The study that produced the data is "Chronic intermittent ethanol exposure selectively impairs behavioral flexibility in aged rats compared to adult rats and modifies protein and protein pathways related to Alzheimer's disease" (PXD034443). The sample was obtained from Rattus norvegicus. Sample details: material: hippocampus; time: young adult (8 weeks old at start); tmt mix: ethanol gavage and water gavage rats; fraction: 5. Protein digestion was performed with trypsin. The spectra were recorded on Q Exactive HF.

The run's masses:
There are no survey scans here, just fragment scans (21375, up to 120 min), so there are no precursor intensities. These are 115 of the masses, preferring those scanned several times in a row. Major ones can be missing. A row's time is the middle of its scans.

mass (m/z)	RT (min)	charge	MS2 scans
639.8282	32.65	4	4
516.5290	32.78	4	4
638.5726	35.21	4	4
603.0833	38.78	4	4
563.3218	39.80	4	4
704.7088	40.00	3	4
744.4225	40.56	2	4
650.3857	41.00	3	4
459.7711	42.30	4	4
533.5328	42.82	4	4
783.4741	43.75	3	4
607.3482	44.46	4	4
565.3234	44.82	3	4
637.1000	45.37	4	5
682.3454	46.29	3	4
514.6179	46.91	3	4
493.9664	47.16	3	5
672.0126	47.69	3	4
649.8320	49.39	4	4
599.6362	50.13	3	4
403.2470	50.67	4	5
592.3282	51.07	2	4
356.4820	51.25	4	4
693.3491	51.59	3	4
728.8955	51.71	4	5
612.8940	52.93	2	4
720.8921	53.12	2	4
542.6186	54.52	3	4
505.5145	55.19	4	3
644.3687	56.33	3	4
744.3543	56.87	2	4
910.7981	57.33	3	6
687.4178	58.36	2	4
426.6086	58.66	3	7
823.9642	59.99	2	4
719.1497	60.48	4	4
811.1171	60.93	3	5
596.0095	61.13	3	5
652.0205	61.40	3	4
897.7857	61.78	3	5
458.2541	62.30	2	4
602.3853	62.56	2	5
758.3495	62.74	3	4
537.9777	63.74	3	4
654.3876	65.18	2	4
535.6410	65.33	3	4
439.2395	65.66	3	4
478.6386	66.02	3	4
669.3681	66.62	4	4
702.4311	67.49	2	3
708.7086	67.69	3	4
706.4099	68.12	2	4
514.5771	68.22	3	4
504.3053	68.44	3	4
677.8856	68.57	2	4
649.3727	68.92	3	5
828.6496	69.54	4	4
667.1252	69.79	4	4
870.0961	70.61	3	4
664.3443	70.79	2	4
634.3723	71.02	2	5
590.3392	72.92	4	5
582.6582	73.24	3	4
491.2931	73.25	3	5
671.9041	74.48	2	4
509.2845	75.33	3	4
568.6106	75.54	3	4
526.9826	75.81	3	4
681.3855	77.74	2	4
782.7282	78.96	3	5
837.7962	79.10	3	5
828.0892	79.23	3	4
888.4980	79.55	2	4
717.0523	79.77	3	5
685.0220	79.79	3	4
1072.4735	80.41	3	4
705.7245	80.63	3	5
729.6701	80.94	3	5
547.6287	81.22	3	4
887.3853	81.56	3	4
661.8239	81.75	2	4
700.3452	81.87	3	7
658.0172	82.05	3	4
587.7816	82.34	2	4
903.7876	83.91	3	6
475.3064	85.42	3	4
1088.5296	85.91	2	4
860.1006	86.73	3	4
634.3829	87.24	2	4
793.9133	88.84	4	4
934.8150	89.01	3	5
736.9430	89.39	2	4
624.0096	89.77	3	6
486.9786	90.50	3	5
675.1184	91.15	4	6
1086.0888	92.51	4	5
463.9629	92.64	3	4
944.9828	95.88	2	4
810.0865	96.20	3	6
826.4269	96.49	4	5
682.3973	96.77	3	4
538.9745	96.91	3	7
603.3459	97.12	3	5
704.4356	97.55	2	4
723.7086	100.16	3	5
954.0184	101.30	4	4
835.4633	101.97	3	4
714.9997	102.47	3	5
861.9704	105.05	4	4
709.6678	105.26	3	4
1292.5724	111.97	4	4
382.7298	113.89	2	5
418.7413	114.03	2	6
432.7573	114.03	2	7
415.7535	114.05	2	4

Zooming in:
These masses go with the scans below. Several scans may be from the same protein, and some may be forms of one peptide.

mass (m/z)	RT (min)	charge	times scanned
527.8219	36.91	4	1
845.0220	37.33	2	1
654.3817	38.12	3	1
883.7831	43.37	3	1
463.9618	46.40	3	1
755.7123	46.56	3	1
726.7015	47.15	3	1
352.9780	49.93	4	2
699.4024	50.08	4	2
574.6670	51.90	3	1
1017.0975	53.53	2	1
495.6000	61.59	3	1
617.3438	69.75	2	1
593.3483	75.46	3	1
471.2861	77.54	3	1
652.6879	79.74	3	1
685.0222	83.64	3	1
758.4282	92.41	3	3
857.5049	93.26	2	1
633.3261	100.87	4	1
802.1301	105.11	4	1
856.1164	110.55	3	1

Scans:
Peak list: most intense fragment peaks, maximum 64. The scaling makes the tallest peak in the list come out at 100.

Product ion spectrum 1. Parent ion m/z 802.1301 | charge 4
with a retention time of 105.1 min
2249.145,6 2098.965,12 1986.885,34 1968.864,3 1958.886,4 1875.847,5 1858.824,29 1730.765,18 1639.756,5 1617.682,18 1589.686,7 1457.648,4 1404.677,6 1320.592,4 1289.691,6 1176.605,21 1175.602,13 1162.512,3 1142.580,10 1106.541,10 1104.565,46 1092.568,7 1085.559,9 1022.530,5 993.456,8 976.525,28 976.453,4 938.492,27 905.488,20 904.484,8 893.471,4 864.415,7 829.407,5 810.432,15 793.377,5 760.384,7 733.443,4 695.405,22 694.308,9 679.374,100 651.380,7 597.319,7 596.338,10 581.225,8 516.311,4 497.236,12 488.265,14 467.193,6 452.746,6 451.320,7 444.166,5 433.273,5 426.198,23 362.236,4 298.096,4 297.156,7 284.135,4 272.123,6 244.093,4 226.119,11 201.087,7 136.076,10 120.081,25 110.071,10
Ion assignments: b(14) = 1986.885 | b(13) = 1858.824 | b(12) = 1730.765 | b(11) = 1617.682 | y(8)^2 = 497.236 | H immonium = 110.071 | Y immonium = 136.076 | y(9) = 1106.541 | y(5) = 694.308 | y(4) = 581.225 | y(8) = 993.456 | b(3) = 760.384 | b(2) = 597.319 | y(7) = 864.415 | a(11) = 1589.686 | y(3) = 444.166 | y(6) = 793.377 | b(4)-H2O = 829.407 | y(2) = 284.135 | a(14) = 1958.886 | b(10) = 1457.648 | b(5) = 976.453 | b(9) = 1320.592 | b(7) = 1162.512 | b(14)-H2O = 1968.864
Candidate: (+304.21)-EYYSEADASHC(+57.02)IQQILEAVLHC(+57.02)HQ [0.99]
Protein: Calcium/calmodulin-dependent protein kinase type II subunit alpha (Camk2a, P11275) (or a close relative)

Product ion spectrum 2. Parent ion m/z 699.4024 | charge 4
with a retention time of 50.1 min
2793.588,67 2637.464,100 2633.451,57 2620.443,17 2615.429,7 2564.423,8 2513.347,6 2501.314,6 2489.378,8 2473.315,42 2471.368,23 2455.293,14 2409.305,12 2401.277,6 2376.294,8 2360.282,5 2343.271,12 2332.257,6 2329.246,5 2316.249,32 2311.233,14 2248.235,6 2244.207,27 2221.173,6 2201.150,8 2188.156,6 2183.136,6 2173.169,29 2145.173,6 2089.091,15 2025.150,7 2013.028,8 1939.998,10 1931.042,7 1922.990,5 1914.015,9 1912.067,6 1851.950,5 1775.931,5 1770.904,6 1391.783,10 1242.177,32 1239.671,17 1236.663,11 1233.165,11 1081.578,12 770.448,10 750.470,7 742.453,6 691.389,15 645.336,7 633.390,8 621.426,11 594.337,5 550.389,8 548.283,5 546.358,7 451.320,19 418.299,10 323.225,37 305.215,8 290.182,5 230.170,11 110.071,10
Ion assignments: nothing assigned
Candidate: no peptide assigned

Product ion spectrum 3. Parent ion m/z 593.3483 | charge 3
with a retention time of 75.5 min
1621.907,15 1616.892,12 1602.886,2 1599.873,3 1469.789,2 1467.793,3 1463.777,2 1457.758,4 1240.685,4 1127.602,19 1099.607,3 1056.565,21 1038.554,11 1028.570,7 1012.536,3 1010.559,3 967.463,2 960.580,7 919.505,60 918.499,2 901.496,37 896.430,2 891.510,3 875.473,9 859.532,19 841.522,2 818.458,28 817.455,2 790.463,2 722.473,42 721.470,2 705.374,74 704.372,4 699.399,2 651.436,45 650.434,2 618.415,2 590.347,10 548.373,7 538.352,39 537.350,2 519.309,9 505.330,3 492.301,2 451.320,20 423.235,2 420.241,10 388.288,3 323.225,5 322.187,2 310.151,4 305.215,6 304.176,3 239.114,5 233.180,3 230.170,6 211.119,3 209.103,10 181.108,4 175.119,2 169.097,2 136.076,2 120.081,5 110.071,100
Ion assignments: H immonium = 110.071 | b(4) = 705.374 | b(6) = 919.505 | y(3) = 651.436 | y(4) = 722.473 | y(2) = 538.352 | b(6)-H2O = 901.496 | b(5) = 818.458 | b(7) = 1056.565 | y(1) = 451.320 | y(5) = 859.532 | b(8) = 1127.602 | b(7)-H2O = 1038.554 | b(3) = 590.347 | internal HA = 209.103 | b(1) = 420.241 | b(2) = 519.309 | a(7) = 1028.570 | y(6) = 960.580 | cleaved tag = 305.215 | internal TH = 239.114 | b(9) = 1240.685 | internal HA-CO = 181.108 | internal THA = 310.151 | a(6) = 891.510 | a(8) = 1099.607 | internal TH-CO = 211.119 | a(5) = 790.463 | internal ITHA = 423.235 | y(5)-H2O = 841.522 | internal HAL = 322.187
Candidate: (+304.21)-DVADITHALSK(+304.21) [0.99]
Protein: Rab3 GTPase-activating protein catalytic subunit (Rab3gap1, F1LP59)

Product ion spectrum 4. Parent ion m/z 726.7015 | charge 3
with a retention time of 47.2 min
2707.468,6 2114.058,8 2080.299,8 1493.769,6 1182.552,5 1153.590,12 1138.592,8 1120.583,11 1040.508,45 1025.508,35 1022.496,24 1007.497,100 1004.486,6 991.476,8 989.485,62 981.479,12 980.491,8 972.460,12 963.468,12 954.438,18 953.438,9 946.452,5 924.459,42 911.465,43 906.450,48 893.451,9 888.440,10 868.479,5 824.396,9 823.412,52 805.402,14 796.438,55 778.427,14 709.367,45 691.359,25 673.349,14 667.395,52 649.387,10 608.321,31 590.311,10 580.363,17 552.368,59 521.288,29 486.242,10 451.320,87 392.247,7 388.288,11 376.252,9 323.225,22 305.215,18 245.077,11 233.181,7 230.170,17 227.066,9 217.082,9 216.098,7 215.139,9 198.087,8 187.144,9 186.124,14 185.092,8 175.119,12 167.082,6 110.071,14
Ion assignments: b(7)-H2O = 1007.497 | y(1) = 451.320 | y(2) = 552.368 | y(4) = 796.438 | y(3) = 667.395 | b(5) = 823.412 | b(6)-H2O = 906.450 | y(6) = 1040.508 | b(4) = 709.367 | y(5) = 911.465 | b(6) = 924.459 | b(7) = 1025.508 | b(3) = 608.321 | b(2) = 521.288 | b(4)-H2O = 691.359 | y(6)-H2O = 1022.496 | cleaved tag = 305.215 | y(4)-H2O = 778.427 | b(5)-H2O = 805.402 | y(7) = 1153.590 | b(8)-H2O = 1120.583 | internal ED = 245.077 | y(3)-H2O = 649.387 | b(3)-H2O = 590.311 | internal ES = 217.082 | internal TI-CO = 187.144 | y(5)-H2O = 893.451 | internal TI = 215.139 | internal ED-H2O = 227.066 | internal TN-H2O = 198.087 | b(8) = 1138.592 | b(1) = 392.247 | internal TN = 216.098
Candidate: (+304.21)-SESTNTTIEDEDTK(+304.21) [0.99]
Protein: Calcium/calmodulin-dependent protein kinase type II subunit alpha (Camk2a, P11275)

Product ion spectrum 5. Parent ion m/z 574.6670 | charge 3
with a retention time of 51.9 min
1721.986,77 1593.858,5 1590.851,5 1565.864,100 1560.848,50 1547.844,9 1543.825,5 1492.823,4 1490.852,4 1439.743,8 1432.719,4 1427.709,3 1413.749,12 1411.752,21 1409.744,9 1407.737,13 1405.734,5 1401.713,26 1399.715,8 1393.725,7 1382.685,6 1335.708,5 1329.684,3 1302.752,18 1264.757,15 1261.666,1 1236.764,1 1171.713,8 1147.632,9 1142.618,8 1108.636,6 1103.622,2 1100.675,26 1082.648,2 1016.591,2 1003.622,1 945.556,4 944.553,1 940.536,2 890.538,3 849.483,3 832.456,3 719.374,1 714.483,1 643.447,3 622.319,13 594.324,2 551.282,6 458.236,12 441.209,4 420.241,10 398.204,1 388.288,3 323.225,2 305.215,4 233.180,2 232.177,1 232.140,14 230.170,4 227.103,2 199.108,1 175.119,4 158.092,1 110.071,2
Ion assignments: parent = 1721.986 | y(7) = 1100.675 | y(9) = 1302.752 | b(6) = 1264.757 | y(2) = 232.140 | b(3) = 622.319 | y(4) = 458.236 | b(1) = 420.241 | y(8) = 1171.713 | b(2) = 551.282 | y(4)-NH3 = 441.209 | b(8) = 1490.852 | cleaved tag = 305.215 | y(1) = 175.119 | internal PLK(+304.21) = 643.447 | y(5) = 890.538 | b(5) = 832.456 | a(3) = 594.324 | a(6) = 1236.764 | y(1)-NH3 = 158.092 | y(6) = 1003.622 | b(4) = 719.374 | internal APLK(+304.21) = 714.483
Candidate: (+304.21)-DMAPLK(+304.21)PEGR [0.99]
Protein: Rab3 GTPase-activating protein catalytic subunit (Rab3gap1, F1LP59)

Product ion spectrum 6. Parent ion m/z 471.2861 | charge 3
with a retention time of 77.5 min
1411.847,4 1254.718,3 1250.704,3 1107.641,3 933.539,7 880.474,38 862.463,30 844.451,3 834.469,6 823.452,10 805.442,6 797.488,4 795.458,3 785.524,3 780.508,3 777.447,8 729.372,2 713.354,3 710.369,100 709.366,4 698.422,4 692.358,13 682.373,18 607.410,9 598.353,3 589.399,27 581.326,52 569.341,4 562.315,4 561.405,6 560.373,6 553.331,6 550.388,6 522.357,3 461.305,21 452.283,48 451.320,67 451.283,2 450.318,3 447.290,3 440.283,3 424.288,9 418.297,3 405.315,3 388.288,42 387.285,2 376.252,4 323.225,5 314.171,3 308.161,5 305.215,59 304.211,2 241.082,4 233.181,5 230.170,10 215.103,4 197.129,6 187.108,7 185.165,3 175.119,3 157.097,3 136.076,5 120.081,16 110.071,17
Ion assignments: nothing assigned
Candidate: unidentified

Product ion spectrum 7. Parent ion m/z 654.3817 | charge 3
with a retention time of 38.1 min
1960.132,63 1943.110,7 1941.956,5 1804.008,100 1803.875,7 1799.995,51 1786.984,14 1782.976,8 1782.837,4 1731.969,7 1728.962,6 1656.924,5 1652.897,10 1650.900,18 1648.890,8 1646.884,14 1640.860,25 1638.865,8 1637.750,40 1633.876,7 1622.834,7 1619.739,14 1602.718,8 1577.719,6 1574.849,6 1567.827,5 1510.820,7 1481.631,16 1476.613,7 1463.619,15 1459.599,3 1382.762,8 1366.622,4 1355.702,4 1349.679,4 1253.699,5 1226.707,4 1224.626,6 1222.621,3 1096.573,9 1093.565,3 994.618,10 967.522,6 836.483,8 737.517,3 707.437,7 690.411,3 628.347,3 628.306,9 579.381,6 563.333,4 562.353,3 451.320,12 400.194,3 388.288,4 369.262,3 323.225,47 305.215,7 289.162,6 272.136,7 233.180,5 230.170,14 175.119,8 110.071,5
Ion assignments: y(1) = 451.320 | b(3) = 994.618 | y(6) = 1096.573 | b(6) = 1382.762 | y(4) = 836.483 | y(3) = 707.437 | b(7) = 1510.820 | cleaved tag = 305.215 | y(5) = 967.522 | y(7) = 1224.626 | y(2) = 579.381 | b(4)^2 = 563.333 | y(3)-NH3 = 690.411 | b(1)^2 = 369.262 | y(2)-NH3 = 562.353 | b(1) = 737.517
Candidate: (+304.21)-K(+304.21)QEMEQQK(+304.21) [0.90]
Protein: Bardet-Biedl syndrome 9 (Bbs9, A0A1B0GWY0)

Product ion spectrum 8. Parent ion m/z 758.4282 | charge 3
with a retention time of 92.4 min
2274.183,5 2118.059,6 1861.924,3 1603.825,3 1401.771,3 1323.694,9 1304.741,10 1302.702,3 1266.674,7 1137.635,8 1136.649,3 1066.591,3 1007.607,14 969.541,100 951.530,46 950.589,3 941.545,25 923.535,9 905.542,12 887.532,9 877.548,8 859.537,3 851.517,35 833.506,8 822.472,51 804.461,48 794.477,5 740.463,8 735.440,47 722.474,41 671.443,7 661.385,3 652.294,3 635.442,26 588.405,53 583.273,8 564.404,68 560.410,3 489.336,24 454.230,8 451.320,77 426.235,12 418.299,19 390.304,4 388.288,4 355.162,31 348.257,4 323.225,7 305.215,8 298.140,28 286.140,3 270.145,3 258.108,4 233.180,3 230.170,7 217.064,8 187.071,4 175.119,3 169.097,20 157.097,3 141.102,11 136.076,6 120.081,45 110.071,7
Ion assignments: b(6) = 969.541 | y(1) = 451.320 | y(2) = 564.404 | b(3) = 588.405 | b(5) = 822.472 | b(5)-H2O = 804.461 | b(4) = 735.440 | b(6)-H2O = 951.530 | F immonium = 120.081 | y(4) = 722.474 | y(5) = 851.517 | internal PAEG = 355.162 | internal PAE = 298.140 | y(3) = 635.442 | a(6) = 941.545 | b(2) = 489.336 | internal PA = 169.097 | b(1) = 418.299 | y(7) = 1007.607 | b(6)-CH4SO = 905.542 | internal PA-CO = 141.102 | y(10) = 1304.741 | b(10) = 1323.694 | y(5)-H2O = 833.506 | b(8) = 1137.635 | internal PAEGV = 454.230 | cleaved tag = 305.215 | internal PAEGVE = 583.273 | b(9) = 1266.674 | b(4)-CH4SO = 671.443 | a(5) = 794.477 | internal EG = 187.071 | internal AEG = 258.108 | a(1) = 390.304 | a(3) = 560.410 | y(6) = 950.589 | y(8) = 1136.649 | b(7) = 1066.591 | internal EGV = 286.140 | internal GV = 157.097
Candidate: (+304.21)-IAVM(+15.99)SFPAEGVESAIK(+304.21) [0.99]
Protein: Cyclin-G-associated kinase (Gak, P97874)

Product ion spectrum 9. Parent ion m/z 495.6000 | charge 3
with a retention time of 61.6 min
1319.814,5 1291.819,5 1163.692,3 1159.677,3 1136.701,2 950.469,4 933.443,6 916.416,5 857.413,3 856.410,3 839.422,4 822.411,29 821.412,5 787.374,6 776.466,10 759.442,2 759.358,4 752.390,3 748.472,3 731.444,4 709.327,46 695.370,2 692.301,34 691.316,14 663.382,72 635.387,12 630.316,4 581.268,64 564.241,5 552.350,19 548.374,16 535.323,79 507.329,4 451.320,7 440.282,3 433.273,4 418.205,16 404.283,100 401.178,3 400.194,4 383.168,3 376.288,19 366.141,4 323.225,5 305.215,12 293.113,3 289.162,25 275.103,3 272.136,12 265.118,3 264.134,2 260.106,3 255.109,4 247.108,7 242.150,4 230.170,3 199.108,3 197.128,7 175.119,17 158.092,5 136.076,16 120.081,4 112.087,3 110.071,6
Ion assignments: b(1) = 404.283 | b(2) = 535.323 | b(3) = 663.382 | y(4) = 581.268 | y(5) = 709.327 | y(5)-NH3 = 692.301 | y(6) = 822.411 | y(2) = 289.162 | a(1) = 376.288 | y(1) = 175.119 | Y immonium = 136.076 | y(3) = 418.205 | y(5)-H2O = 691.316 | a(3) = 635.387 | cleaved tag = 305.215 | y(2)-NH3 = 272.136 | b(4) = 776.466 | y(7)-NH3 = 933.443 | y(4)-NH3 = 564.241 | y(1)-NH3 = 158.092 | a(2) = 507.329 | internal QL = 242.150 | y(3)-H2O = 400.194 | y(7) = 950.469 | y(3)-NH3 = 401.178 | internal MQ = 260.106 | internal YE = 293.113 | R-NH3 immonium = 112.087 | internal YE-CO = 265.118 | a(4) = 748.472 | internal YE-H2O = 275.103 | b(4)-NH3 = 759.442
Candidate: (+304.21)-VMQLQYENR [0.99]
Protein: MTCL family member 3 (Mtcl3, A0ABK0L8H3)

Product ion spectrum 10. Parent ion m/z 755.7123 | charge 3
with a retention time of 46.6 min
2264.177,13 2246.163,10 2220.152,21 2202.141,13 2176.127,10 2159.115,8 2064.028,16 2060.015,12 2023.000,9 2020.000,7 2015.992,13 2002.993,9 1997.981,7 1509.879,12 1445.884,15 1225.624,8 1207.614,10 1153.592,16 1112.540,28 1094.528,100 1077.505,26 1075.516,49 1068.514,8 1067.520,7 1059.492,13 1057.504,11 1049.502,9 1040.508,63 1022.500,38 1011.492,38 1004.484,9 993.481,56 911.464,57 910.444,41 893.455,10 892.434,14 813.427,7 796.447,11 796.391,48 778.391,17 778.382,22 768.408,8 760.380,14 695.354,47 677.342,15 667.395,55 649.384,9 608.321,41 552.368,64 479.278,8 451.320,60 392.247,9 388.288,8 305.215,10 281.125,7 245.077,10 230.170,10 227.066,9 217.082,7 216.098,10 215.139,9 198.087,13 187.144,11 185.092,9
Against scan 4, the neutral mass is about 87.03 Da heavier. Recurring here: scan 4's b(1), y(1), y(2), y(3), y(5), y(6) and y(7). Moved by the same mass: that scan's b(2) to 608.321 (b(3) here), b(3) to 695.354 (b(4) here), b(5) to 910.444 (b(6) here), b(6) to 1011.492 (b(7) here), b(7) to 1112.540 (b(8) here).
Ion assignments: b(8)-H2O = 1094.528 | y(2) = 552.368 | y(6) = 1040.508 | y(1) = 451.320 | y(5) = 911.464 | b(7)-H2O = 993.481 | y(3) = 667.395 | b(4) = 695.354 | b(3) = 608.321 | b(6) = 910.444 | b(7) = 1011.492 | y(6)-H2O = 1022.500 | b(8) = 1112.540 | b(5)-H2O = 778.391 | y(7) = 1153.592 | b(4)-H2O = 677.342 | b(6)-H2O = 892.434 | internal TN-H2O = 198.087 | internal TI-CO = 187.144 | cleaved tag = 305.215 | internal ED = 245.077 | y(5)-H2O = 893.455 | b(9)-H2O = 1207.614 | internal TN = 216.098 | internal TI = 215.139 | internal ED-H2O = 227.066 | y(3)-H2O = 649.384 | b(1) = 392.247 | b(2) = 479.278 | b(9) = 1225.624 | internal SE = 217.082
Candidate: (+304.21)-SSESTNTTIEDEDTK(+304.21) [0.99]
Protein: Calcium/calmodulin-dependent protein kinase type II subunit alpha (Camk2a, P11275)

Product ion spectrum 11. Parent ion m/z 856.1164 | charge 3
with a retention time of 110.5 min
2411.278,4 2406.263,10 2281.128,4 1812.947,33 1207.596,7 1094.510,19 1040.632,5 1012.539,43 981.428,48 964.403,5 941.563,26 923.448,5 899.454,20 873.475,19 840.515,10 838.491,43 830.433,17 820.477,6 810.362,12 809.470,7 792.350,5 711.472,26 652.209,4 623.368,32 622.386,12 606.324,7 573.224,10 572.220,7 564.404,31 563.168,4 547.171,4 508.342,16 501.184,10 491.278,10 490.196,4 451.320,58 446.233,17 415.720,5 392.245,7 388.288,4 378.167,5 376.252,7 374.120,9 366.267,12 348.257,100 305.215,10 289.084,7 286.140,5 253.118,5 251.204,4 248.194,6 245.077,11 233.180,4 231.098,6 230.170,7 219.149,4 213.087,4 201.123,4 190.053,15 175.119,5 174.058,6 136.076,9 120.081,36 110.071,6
Ion assignments: a(1) = 348.257 | y(1) = 451.320 | b(6) = 981.428 | F immonium = 120.081 | y(2) = 564.404 | y(3) = 711.472 | y(5) = 941.563 | b(7) = 1094.510 | b(5) = 830.433 | y(4) = 840.515 | b(2) = 491.278 | cleaved tag = 305.215 | b(8) = 1207.596 | b(1) = 376.252 | internal TE = 231.098 | y(6) = 1040.632 | b(6)-NH3 = 964.403 | internal C(+47.98)LL = 378.167 | internal LGD = 286.140 | internal VT = 201.123 | internal PQC(+47.98)L = 490.196 | internal TE-H2O = 213.087
Candidate: (+304.21)-ADNPQC(+47.98)LLGDFVTEFLK(+304.21) [0.90]
Protein: Rab3 GTPase-activating protein catalytic subunit (Rab3gap1, F1LP59)

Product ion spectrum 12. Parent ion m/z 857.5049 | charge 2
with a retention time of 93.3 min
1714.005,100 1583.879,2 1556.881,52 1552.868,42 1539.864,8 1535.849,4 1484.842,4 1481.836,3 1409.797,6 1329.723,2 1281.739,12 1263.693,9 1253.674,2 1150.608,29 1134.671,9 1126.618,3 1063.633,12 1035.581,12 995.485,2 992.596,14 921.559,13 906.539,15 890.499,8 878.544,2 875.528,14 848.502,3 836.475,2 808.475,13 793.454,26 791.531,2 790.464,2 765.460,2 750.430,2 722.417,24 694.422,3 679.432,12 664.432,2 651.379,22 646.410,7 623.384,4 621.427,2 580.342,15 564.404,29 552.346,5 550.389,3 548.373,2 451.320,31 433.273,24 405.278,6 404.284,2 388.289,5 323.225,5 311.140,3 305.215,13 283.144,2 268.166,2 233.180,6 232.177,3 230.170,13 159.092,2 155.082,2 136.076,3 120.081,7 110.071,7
Ion assignments: parent = 1714.005 | y(1) = 451.320 | y(2) = 564.404 | b(8) = 1150.608 | b(5) = 793.454 | b(1) = 433.273 | b(4) = 722.417 | b(3) = 651.379 | b(6) = 906.539 | b(2) = 580.342 | y(6) = 992.596 | cleaved tag = 305.215 | y(4) = 808.475 | y(5) = 921.559 | y(9) = 1281.739 | y(7) = 1063.633 | b(7) = 1035.581 | y(3) = 679.432 | y(8) = 1134.671 | b(9) = 1263.693 | F immonium = 120.081 | a(1) = 405.278 | a(2) = 552.346 | a(3) = 623.384 | a(4) = 694.422 | parent-H2O^2 = 848.502 | y(4)-H2O = 790.464 | a(5) = 765.460 | a(6) = 878.544
Candidate: (+304.21)-QFAAALEDLK(+304.21) [0.99]
Protein: Protein TANC2 (Tanc2, F1LTE0)

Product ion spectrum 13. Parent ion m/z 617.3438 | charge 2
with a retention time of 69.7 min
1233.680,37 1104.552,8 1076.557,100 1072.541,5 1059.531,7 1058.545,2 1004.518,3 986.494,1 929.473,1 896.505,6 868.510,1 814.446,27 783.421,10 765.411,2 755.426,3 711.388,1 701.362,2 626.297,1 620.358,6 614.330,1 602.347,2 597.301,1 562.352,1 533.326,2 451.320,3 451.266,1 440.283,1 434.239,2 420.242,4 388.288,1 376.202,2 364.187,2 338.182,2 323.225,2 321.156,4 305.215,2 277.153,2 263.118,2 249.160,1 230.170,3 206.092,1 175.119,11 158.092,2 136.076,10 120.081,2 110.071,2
Ion assignments: parent = 1233.680 | y(6) = 814.446 | y(1) = 175.119 | b(4) = 783.421 | Y immonium = 136.076 | b(3) = 620.358 | b(5) = 896.505 | b(1) = 420.242 | y(2)-NH3 = 321.156 | a(4) = 755.426 | b(3)-H2O = 602.347 | y(5) = 701.362 | cleaved tag = 305.215 | y(1)-NH3 = 158.092 | b(4)-H2O = 765.411 | y(2) = 338.182 | b(2) = 533.326 | internal ISY = 364.187 | y(3)-NH3 = 434.239 | y(4)-NH3 = 597.301 | y(4) = 614.330 | a(5) = 868.510 | y(3) = 451.266
Candidate: (+304.21)-DISYLYR [0.99]
Protein: Folate receptor 1 (Adult), isoform CRA_b (Folr1, A6I6X2)

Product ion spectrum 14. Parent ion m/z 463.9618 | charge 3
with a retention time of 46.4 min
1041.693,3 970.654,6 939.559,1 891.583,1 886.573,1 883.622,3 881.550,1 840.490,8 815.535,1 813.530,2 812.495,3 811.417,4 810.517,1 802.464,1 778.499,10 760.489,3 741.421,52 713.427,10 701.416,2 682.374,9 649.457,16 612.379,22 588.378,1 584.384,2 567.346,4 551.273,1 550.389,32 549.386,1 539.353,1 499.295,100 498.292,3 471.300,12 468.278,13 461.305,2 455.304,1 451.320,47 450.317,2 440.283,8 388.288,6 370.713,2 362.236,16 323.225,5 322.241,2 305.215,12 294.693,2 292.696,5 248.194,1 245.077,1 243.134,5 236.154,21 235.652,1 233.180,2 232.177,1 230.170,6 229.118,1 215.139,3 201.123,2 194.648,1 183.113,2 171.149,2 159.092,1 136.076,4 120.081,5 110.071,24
Ion assignments: b(2) = 499.295 | b(4) = 741.421 | y(1) = 451.320 | y(2) = 550.389 | H immonium = 110.071 | b(3) = 612.379 | y(3) = 649.457 | b(1) = 362.236 | cleaved tag = 305.215 | a(2) = 471.300 | y(4) = 778.499 | a(4) = 713.427 | b(5) = 840.490 | internal LE = 243.134 | y(4)-H2O = 760.489 | internal LE-CO = 215.139 | a(5) = 812.495 | internal EV-CO = 201.123 | a(3) = 584.384 | y(5) = 891.583 | b(6) = 939.559 | internal EV = 229.118
Candidate: (+304.21)-GHLEVVK(+304.21) [0.60] or (+304.21)-GHIEVVK(+304.21) [0.40]
Protein: Protein TANC2 (Tanc2, F1LTE0)

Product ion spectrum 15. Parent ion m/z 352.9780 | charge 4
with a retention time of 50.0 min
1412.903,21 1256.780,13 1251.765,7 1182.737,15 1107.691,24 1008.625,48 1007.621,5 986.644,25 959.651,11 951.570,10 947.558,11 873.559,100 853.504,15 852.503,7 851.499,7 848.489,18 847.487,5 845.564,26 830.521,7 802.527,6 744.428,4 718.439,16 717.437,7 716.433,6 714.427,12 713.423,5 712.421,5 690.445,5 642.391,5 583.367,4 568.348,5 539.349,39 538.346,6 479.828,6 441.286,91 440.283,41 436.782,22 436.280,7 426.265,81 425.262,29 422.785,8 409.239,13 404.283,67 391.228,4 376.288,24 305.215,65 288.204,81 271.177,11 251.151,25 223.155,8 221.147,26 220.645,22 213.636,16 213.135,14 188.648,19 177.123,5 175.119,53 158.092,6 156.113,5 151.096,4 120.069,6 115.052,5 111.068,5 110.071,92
Ion assignments: nothing assigned
Candidate: unknown

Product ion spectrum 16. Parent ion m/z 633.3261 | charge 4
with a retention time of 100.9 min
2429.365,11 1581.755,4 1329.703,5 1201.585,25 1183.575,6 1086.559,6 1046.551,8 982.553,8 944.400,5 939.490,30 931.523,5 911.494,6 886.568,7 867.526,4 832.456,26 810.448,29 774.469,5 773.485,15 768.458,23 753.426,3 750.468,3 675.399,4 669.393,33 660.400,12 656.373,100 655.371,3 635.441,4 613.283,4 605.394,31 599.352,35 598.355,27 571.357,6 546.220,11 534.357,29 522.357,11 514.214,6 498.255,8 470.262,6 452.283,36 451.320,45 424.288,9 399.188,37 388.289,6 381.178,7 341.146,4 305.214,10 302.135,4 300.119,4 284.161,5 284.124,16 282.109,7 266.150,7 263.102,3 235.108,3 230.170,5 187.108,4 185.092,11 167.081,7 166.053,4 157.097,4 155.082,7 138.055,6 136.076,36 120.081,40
Ion assignments: b(3) = 656.373 | y(1) = 451.320 | F immonium = 120.081 | internal DPSV = 399.188 | Y immonium = 136.076 | b(1) = 452.283 | b(2) = 599.352 | y(3) = 669.393 | y(3)-CH4SO = 605.394 | b(6) = 939.490 | b(5) = 810.448 | y(2)-CH4SO = 534.357 | y(2) = 598.355 | y(4) = 832.456 | b(8) = 1201.585 | y(4)-CH4SO = 768.458 | internal PGE = 284.124 | internal PGEFD = 546.220 | internal PS = 185.092 | cleaved tag = 305.214 | a(1) = 424.288 | y(6)-CH4SO = 982.553 | internal PSVDV = 498.255 | y(6) = 1046.551 | internal PSV-H2O = 266.150 | internal PS-H2O = 167.081 | internal GP = 155.082 | internal DPS-H2O = 282.109 | a(2) = 571.357 | b(7) = 1086.559 | a(6) = 911.494 | b(8)-H2O = 1183.575 | y(5) = 931.523 | internal PSV = 284.161 | y(9) = 1329.703 | y(5)-CH4SO = 867.526 | internal DPS = 300.119 | internal PS-CO = 157.097 | b(12)-H2O = 1581.755 | internal GPGE = 341.146 | internal SV = 187.108 | internal SVD = 302.135 | internal YA = 235.108 | b(4) = 753.426 | internal FD = 263.102
Candidate: (+304.21)-FFGPGEFDPSVDVYAM(+15.99)K(+304.21) [0.99]
Protein: Phosphatidylinositol 5-phosphate 4-kinase type-2 beta (Pip4k2b, O88377)

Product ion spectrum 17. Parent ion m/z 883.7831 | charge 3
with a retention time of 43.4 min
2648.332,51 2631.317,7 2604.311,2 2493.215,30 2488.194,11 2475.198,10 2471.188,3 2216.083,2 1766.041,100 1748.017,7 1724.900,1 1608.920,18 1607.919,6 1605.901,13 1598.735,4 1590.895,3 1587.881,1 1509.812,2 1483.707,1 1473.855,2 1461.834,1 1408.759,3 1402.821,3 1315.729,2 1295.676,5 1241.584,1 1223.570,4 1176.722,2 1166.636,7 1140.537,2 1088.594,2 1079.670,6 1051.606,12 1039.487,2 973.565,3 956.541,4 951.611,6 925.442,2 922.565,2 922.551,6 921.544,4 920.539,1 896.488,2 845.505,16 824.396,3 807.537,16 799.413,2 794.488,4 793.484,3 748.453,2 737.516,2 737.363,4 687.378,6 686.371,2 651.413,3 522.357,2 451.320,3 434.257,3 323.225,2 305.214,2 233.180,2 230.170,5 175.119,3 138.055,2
Ion assignments: y(4) = 807.537 | y(6) = 1051.606 | y(7) = 1166.636 | y(8) = 1295.676 | b(9)-H2O = 1223.570 | b(12) = 1598.735 | b(4) = 737.363 | y(1) = 175.119 | b(5) = 824.396 | y(9) = 1408.759 | b(1) = 434.257 | y(5) = 922.565 | internal DTK(+304.21)V = 748.453 | y(17) = 2216.083 | y(10) = 1509.812 | b(6) = 925.442 | b(7) = 1039.487 | b(8) = 1140.537 | cleaved tag = 305.214 | y(12) = 1724.900 | b(9) = 1241.584 | b(11) = 1483.707
Candidate: (+304.21)-ESSESTNTTIEDEDTK(+304.21)VR [0.99]
Protein: Calcium/calmodulin-dependent protein kinase type II subunit alpha (Camk2a, P11275)

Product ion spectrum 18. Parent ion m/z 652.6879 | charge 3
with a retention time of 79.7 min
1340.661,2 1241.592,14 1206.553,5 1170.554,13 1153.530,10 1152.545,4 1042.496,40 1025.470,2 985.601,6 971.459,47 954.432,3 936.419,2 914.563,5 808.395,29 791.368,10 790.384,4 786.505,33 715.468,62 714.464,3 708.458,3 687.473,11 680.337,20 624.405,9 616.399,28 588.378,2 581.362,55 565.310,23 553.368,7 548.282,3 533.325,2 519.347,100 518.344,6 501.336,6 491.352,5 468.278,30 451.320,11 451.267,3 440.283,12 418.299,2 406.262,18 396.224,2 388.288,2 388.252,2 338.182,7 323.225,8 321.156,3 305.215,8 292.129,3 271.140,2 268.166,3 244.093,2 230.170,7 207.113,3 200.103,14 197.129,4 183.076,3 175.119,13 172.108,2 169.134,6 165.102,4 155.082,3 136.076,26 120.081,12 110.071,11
Ion assignments: b(2) = 519.347 | b(4) = 715.468 | y(7) = 971.459 | y(8) = 1042.496 | b(5) = 786.505 | y(6) = 808.395 | b(3) = 616.399 | Y immonium = 136.076 | y(4) = 565.310 | y(5) = 680.337 | b(1) = 406.262 | internal AQ = 200.103 | y(10) = 1241.592 | y(9) = 1170.554 | y(1) = 175.119 | a(4) = 687.473 | y(9)-NH3 = 1153.530 | y(6)-NH3 = 791.368 | cleaved tag = 305.215 | y(2) = 338.182 | b(2)-H2O = 501.336 | b(7) = 985.601 | internal PV-CO = 169.134 | a(2) = 491.352 | b(6) = 914.563 | y(9)-H2O = 1152.545 | internal PV = 197.129 | y(6)-H2O = 790.384 | y(2)-NH3 = 321.156 | internal PVA = 268.166 | internal YQ = 292.129 | y(4)-NH3 = 548.282 | y(3) = 451.267 | y(7)-NH3 = 954.432 | internal AQA = 271.140 | internal AQ-CO = 172.108 | y(8)-NH3 = 1025.470 | internal QD = 244.093 | y(11) = 1340.661 | internal PVAQ = 396.224
Candidate: (+304.21)-TLPVAQAYQDNLYR [0.99]
Protein: Protein TANC2 (Tanc2, F1LTE0)

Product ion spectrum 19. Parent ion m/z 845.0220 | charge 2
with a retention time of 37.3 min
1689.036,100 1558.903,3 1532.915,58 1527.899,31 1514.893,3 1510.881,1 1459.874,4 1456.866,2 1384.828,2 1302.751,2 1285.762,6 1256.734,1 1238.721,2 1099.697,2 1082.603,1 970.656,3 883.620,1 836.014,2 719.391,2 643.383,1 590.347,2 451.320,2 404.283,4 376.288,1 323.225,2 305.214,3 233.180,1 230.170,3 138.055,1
Ion assignments: parent = 1689.036 | y(6) = 1285.762 | b(1) = 404.283 | cleaved tag = 305.214 | y(3) = 970.656 | parent-H2O^2 = 836.014 | y(1) = 451.320 | b(6) = 1238.721 | b(4) = 719.391 | b(3) = 590.347 | y(4) = 1099.697 | y(6)^2 = 643.383 | y(2) = 883.620 | a(1) = 376.288
Candidate: (+304.21)-VGEESK(+304.21)K(+304.21) [0.90]
Protein: Phosphatidylinositol 5-phosphate 4-kinase type-2 beta (Pip4k2b, O88377)

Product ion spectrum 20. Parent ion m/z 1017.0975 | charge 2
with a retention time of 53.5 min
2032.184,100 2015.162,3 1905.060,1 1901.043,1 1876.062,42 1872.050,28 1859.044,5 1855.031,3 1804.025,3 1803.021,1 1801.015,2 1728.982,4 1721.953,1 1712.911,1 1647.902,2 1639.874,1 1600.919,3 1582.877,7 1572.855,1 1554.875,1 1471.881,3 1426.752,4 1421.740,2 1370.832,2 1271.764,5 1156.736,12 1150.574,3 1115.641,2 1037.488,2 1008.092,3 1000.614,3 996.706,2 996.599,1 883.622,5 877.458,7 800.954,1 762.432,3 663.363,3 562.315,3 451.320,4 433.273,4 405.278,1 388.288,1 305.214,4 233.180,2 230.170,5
Ion assignments: y(4) = 1156.736 | b(5) = 877.458 | b(8) = 1582.877 | y(5) = 1271.764 | y(2) = 883.622 | y(1) = 451.320 | b(1) = 433.273 | cleaved tag = 305.214 | parent-H2O^2 = 1008.092 | y(8) = 1600.919 | b(2) = 562.315 | y(7) = 1471.881 | b(3) = 663.363 | b(7) = 1150.574 | b(4) = 762.432 | b(6) = 1037.488 | y(6) = 1370.832 | y(3) = 996.706 | a(8) = 1554.875 | a(1) = 405.278
Candidate: (+304.21)-QETVDC(+57.02)LK(+304.21)K(+304.21) [0.99]
Protein: Calcium/calmodulin-dependent protein kinase type II subunit alpha (Camk2a, P11275) (or a close relative)

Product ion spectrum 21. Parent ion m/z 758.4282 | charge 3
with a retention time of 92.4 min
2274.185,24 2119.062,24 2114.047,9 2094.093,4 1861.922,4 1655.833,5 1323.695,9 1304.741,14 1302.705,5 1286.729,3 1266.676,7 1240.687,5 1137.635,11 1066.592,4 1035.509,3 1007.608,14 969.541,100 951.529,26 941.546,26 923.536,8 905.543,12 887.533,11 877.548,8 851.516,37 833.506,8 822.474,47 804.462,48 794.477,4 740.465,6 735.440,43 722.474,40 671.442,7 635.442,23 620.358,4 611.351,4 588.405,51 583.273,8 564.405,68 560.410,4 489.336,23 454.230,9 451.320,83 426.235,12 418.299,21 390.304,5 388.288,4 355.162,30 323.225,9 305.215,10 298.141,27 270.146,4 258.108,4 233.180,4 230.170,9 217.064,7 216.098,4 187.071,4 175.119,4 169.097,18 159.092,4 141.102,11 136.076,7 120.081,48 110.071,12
Same precursor as scan 8 and at about the same time. Shared peaks include that scan's b(10), y(1), y(2), y(3), y(4), y(5), y(7) and y(10).
Ion assignments: b(6) = 969.541 | y(1) = 451.320 | y(2) = 564.405 | b(3) = 588.405 | F immonium = 120.081 | b(5)-H2O = 804.462 | b(5) = 822.474 | b(4) = 735.440 | y(4) = 722.474 | y(5) = 851.516 | internal PAEG = 355.162 | internal PAE = 298.141 | a(6) = 941.546 | b(6)-H2O = 951.529 | b(2) = 489.336 | y(3) = 635.442 | b(1) = 418.299 | internal PA = 169.097 | y(10) = 1304.741 | y(7) = 1007.608 | b(6)-CH4SO = 905.543 | internal PA-CO = 141.102 | b(8) = 1137.635 | cleaved tag = 305.215 | b(10) = 1323.695 | internal PAEGV = 454.230 | y(5)-H2O = 833.506 | internal PAEGVE = 583.273 | b(9) = 1266.676 | b(4)-CH4SO = 671.442 | a(1) = 390.304 | a(5) = 794.477 | internal AEG = 258.108 | b(7) = 1066.592 | internal EG = 187.071 | a(3) = 560.410 | y(10)-H2O = 1286.729
Candidate: (+304.21)-IAVM(+15.99)SFPAEGVESAIK(+304.21) [0.99]
Protein: Cyclin-G-associated kinase (Gak, P97874)

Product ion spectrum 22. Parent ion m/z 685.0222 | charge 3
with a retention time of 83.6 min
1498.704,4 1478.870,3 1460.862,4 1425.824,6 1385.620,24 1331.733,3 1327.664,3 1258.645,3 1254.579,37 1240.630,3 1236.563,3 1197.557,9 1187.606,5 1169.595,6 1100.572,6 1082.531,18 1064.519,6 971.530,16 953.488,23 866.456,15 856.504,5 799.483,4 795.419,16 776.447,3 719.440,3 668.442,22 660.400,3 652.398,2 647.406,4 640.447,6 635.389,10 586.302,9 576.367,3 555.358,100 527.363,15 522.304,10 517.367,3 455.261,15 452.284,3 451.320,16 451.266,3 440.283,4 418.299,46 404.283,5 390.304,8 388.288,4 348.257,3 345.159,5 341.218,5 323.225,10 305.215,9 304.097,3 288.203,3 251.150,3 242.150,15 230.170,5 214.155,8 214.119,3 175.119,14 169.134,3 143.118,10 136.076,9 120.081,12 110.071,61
Ion assignments: b(2) = 555.358 | H immonium = 110.071 | b(1) = 418.299 | y(11) = 1254.579 | y(12) = 1385.620 | y(8) = 953.488 | b(3) = 668.442 | y(9) = 1082.531 | b(6) = 971.530 | y(6) = 795.419 | a(2) = 527.363 | y(7) = 866.456 | y(1) = 175.119 | y(5) = 635.389 | y(4) = 522.304 | cleaved tag = 305.215 | y(10) = 1197.557 | Y immonium = 136.076 | a(1) = 390.304 | a(3) = 640.447 | y(9)-H2O = 1064.519 | b(7) = 1100.572 | b(8)-H2O = 1169.595 | internal AC(+57.02)I = 345.159 | b(8) = 1187.606 | b(5) = 856.504 | b(4) = 799.483 | y(13) = 1498.704 | y(2) = 288.203 | y(3) = 451.266 | internal HL = 251.150 | y(11)-H2O = 1236.563 | b(9) = 1258.645 | internal MGD = 304.097 | b(9)-H2O = 1240.630
Candidate: (+304.21)-IHLMGDESAC(+57.02)IAYIR [0.99]
Protein: Calcium/calmodulin-dependent protein kinase type II subunit alpha (Camk2a, P11275)

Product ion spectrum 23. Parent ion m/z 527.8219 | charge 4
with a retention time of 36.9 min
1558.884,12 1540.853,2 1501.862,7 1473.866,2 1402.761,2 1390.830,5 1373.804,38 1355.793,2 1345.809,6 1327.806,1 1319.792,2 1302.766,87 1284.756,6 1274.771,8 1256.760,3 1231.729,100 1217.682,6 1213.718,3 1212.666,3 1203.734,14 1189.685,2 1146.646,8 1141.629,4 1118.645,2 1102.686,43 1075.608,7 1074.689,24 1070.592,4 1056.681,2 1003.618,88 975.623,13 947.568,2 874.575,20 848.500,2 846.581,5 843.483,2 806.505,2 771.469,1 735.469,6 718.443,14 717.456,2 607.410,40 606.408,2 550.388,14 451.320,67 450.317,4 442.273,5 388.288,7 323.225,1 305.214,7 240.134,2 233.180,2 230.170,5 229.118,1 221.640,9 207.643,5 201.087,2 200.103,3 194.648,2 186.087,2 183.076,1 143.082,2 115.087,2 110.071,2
Ion assignments: b(5) = 1231.729 | b(3) = 1003.618 | b(6) = 1302.766 | y(1) = 451.320 | b(4) = 1102.686 | y(3) = 607.410 | b(7) = 1373.804 | a(4) = 1074.689 | b(2) = 874.575 | y(2) = 550.388 | a(5) = 1203.734 | y(4)-NH3 = 718.443 | a(3) = 975.623 | b(9) = 1558.884 | b(1)^2 = 221.640 | a(6) = 1274.771 | b(8) = 1501.862 | cleaved tag = 305.214 | a(7) = 1345.809 | y(4) = 735.469 | b(6)-H2O = 1284.756 | a(2) = 846.581 | b(1) = 442.273 | b(5)-H2O = 1213.718 | internal AQ = 200.103 | b(7)-H2O = 1355.793 | H immonium = 110.071 | internal AA = 143.082 | a(8) = 1473.866 | y(5) = 806.505 | y(4)-H2O = 717.456 | internal QG = 186.087 | internal AA-CO = 115.087 | internal EA = 201.087 | internal EV = 229.118 | internal EA-H2O = 183.076
Candidate: (+304.21)-HK(+304.21)EVEAAQGVK(+304.21) [0.99]
Protein: Eukaryotic translation initiation factor 5B (Eif5b, B2GUV7)

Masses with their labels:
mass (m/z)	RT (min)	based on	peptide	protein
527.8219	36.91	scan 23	(+304.21)-HK(+304.21)EVEAAQGVK(+304.21)	Eif5b
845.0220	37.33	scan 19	(+304.21)-VGEESK(+304.21)K(+304.21)	Pip4k2b
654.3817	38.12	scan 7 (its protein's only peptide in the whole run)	(+304.21)-K(+304.21)QEMEQQK(+304.21)	Bbs9 (rests on one peptide)
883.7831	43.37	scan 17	(+304.21)-ESSESTNTTIEDEDTK(+304.21)VR	Camk2a
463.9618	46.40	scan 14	(+304.21)-GHLEVVK(+304.21) (I or L uncertain)	Tanc2
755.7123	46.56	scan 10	(+304.21)-SSESTNTTIEDEDTK(+304.21)	Camk2a
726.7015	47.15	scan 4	(+304.21)-SESTNTTIEDEDTK(+304.21)	Camk2a
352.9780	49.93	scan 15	not assigned	-
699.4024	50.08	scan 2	not assigned	-
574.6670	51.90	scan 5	(+304.21)-DMAPLK(+304.21)PEGR	Rab3gap1
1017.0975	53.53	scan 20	(+304.21)-QETVDC(+57.02)LK(+304.21)K(+304.21)	Camk2a (or a close relative)
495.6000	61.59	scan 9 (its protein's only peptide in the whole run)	(+304.21)-VMQLQYENR	Mtcl3 (rests on one peptide)
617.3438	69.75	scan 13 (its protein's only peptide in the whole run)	(+304.21)-DISYLYR	Folr1 (rests on one peptide)
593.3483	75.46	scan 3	(+304.21)-DVADITHALSK(+304.21)	Rab3gap1
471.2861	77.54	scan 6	not assigned	-
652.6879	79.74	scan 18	(+304.21)-TLPVAQAYQDNLYR	Tanc2
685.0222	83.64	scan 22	(+304.21)-IHLMGDESAC(+57.02)IAYIR	Camk2a
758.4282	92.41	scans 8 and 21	(+304.21)-IAVM(+15.99)SFPAEGVESAIK(+304.21)	Gak
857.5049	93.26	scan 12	(+304.21)-QFAAALEDLK(+304.21)	Tanc2
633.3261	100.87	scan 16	(+304.21)-FFGPGEFDPSVDVYAM(+15.99)K(+304.21)	Pip4k2b
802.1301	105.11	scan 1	(+304.21)-EYYSEADASHC(+57.02)IQQILEAVLHC(+57.02)HQ	Camk2a (or a close relative)
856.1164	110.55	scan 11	(+304.21)-ADNPQC(+47.98)LLGDFVTEFLK(+304.21)	Rab3gap1

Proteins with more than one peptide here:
- Scans 1, 4, 10, 17, 20 and 22: 6 peptides of Calcium/calmodulin-dependent protein kinase type II subunit alpha (Camk2a, P11275). These scans cover residues 105-128, 284-292, 329-346 and 419-433 of its 478 residues. 2 of the peptides could also come from a close relative.
- Scans 3, 5 and 11: 3 peptides of Rab3 GTPase-activating protein catalytic subunit (Rab3gap1, F1LP59). These scans cover residues 343-359, 382-392 and 636-645 of its 1014 residues.
- Scans 12, 14 and 18: 3 peptides of Protein TANC2 (Tanc2, F1LTE0). These scans cover residues 962-968, 1340-1349 and 1954-1967 of its 1992 residues.
- Scans 16 and 19: 2 peptides of Phosphatidylinositol 5-phosphate 4-kinase type-2 beta (Pip4k2b, O88377). These scans cover residues 252-258 and 336-352 of its 416 residues.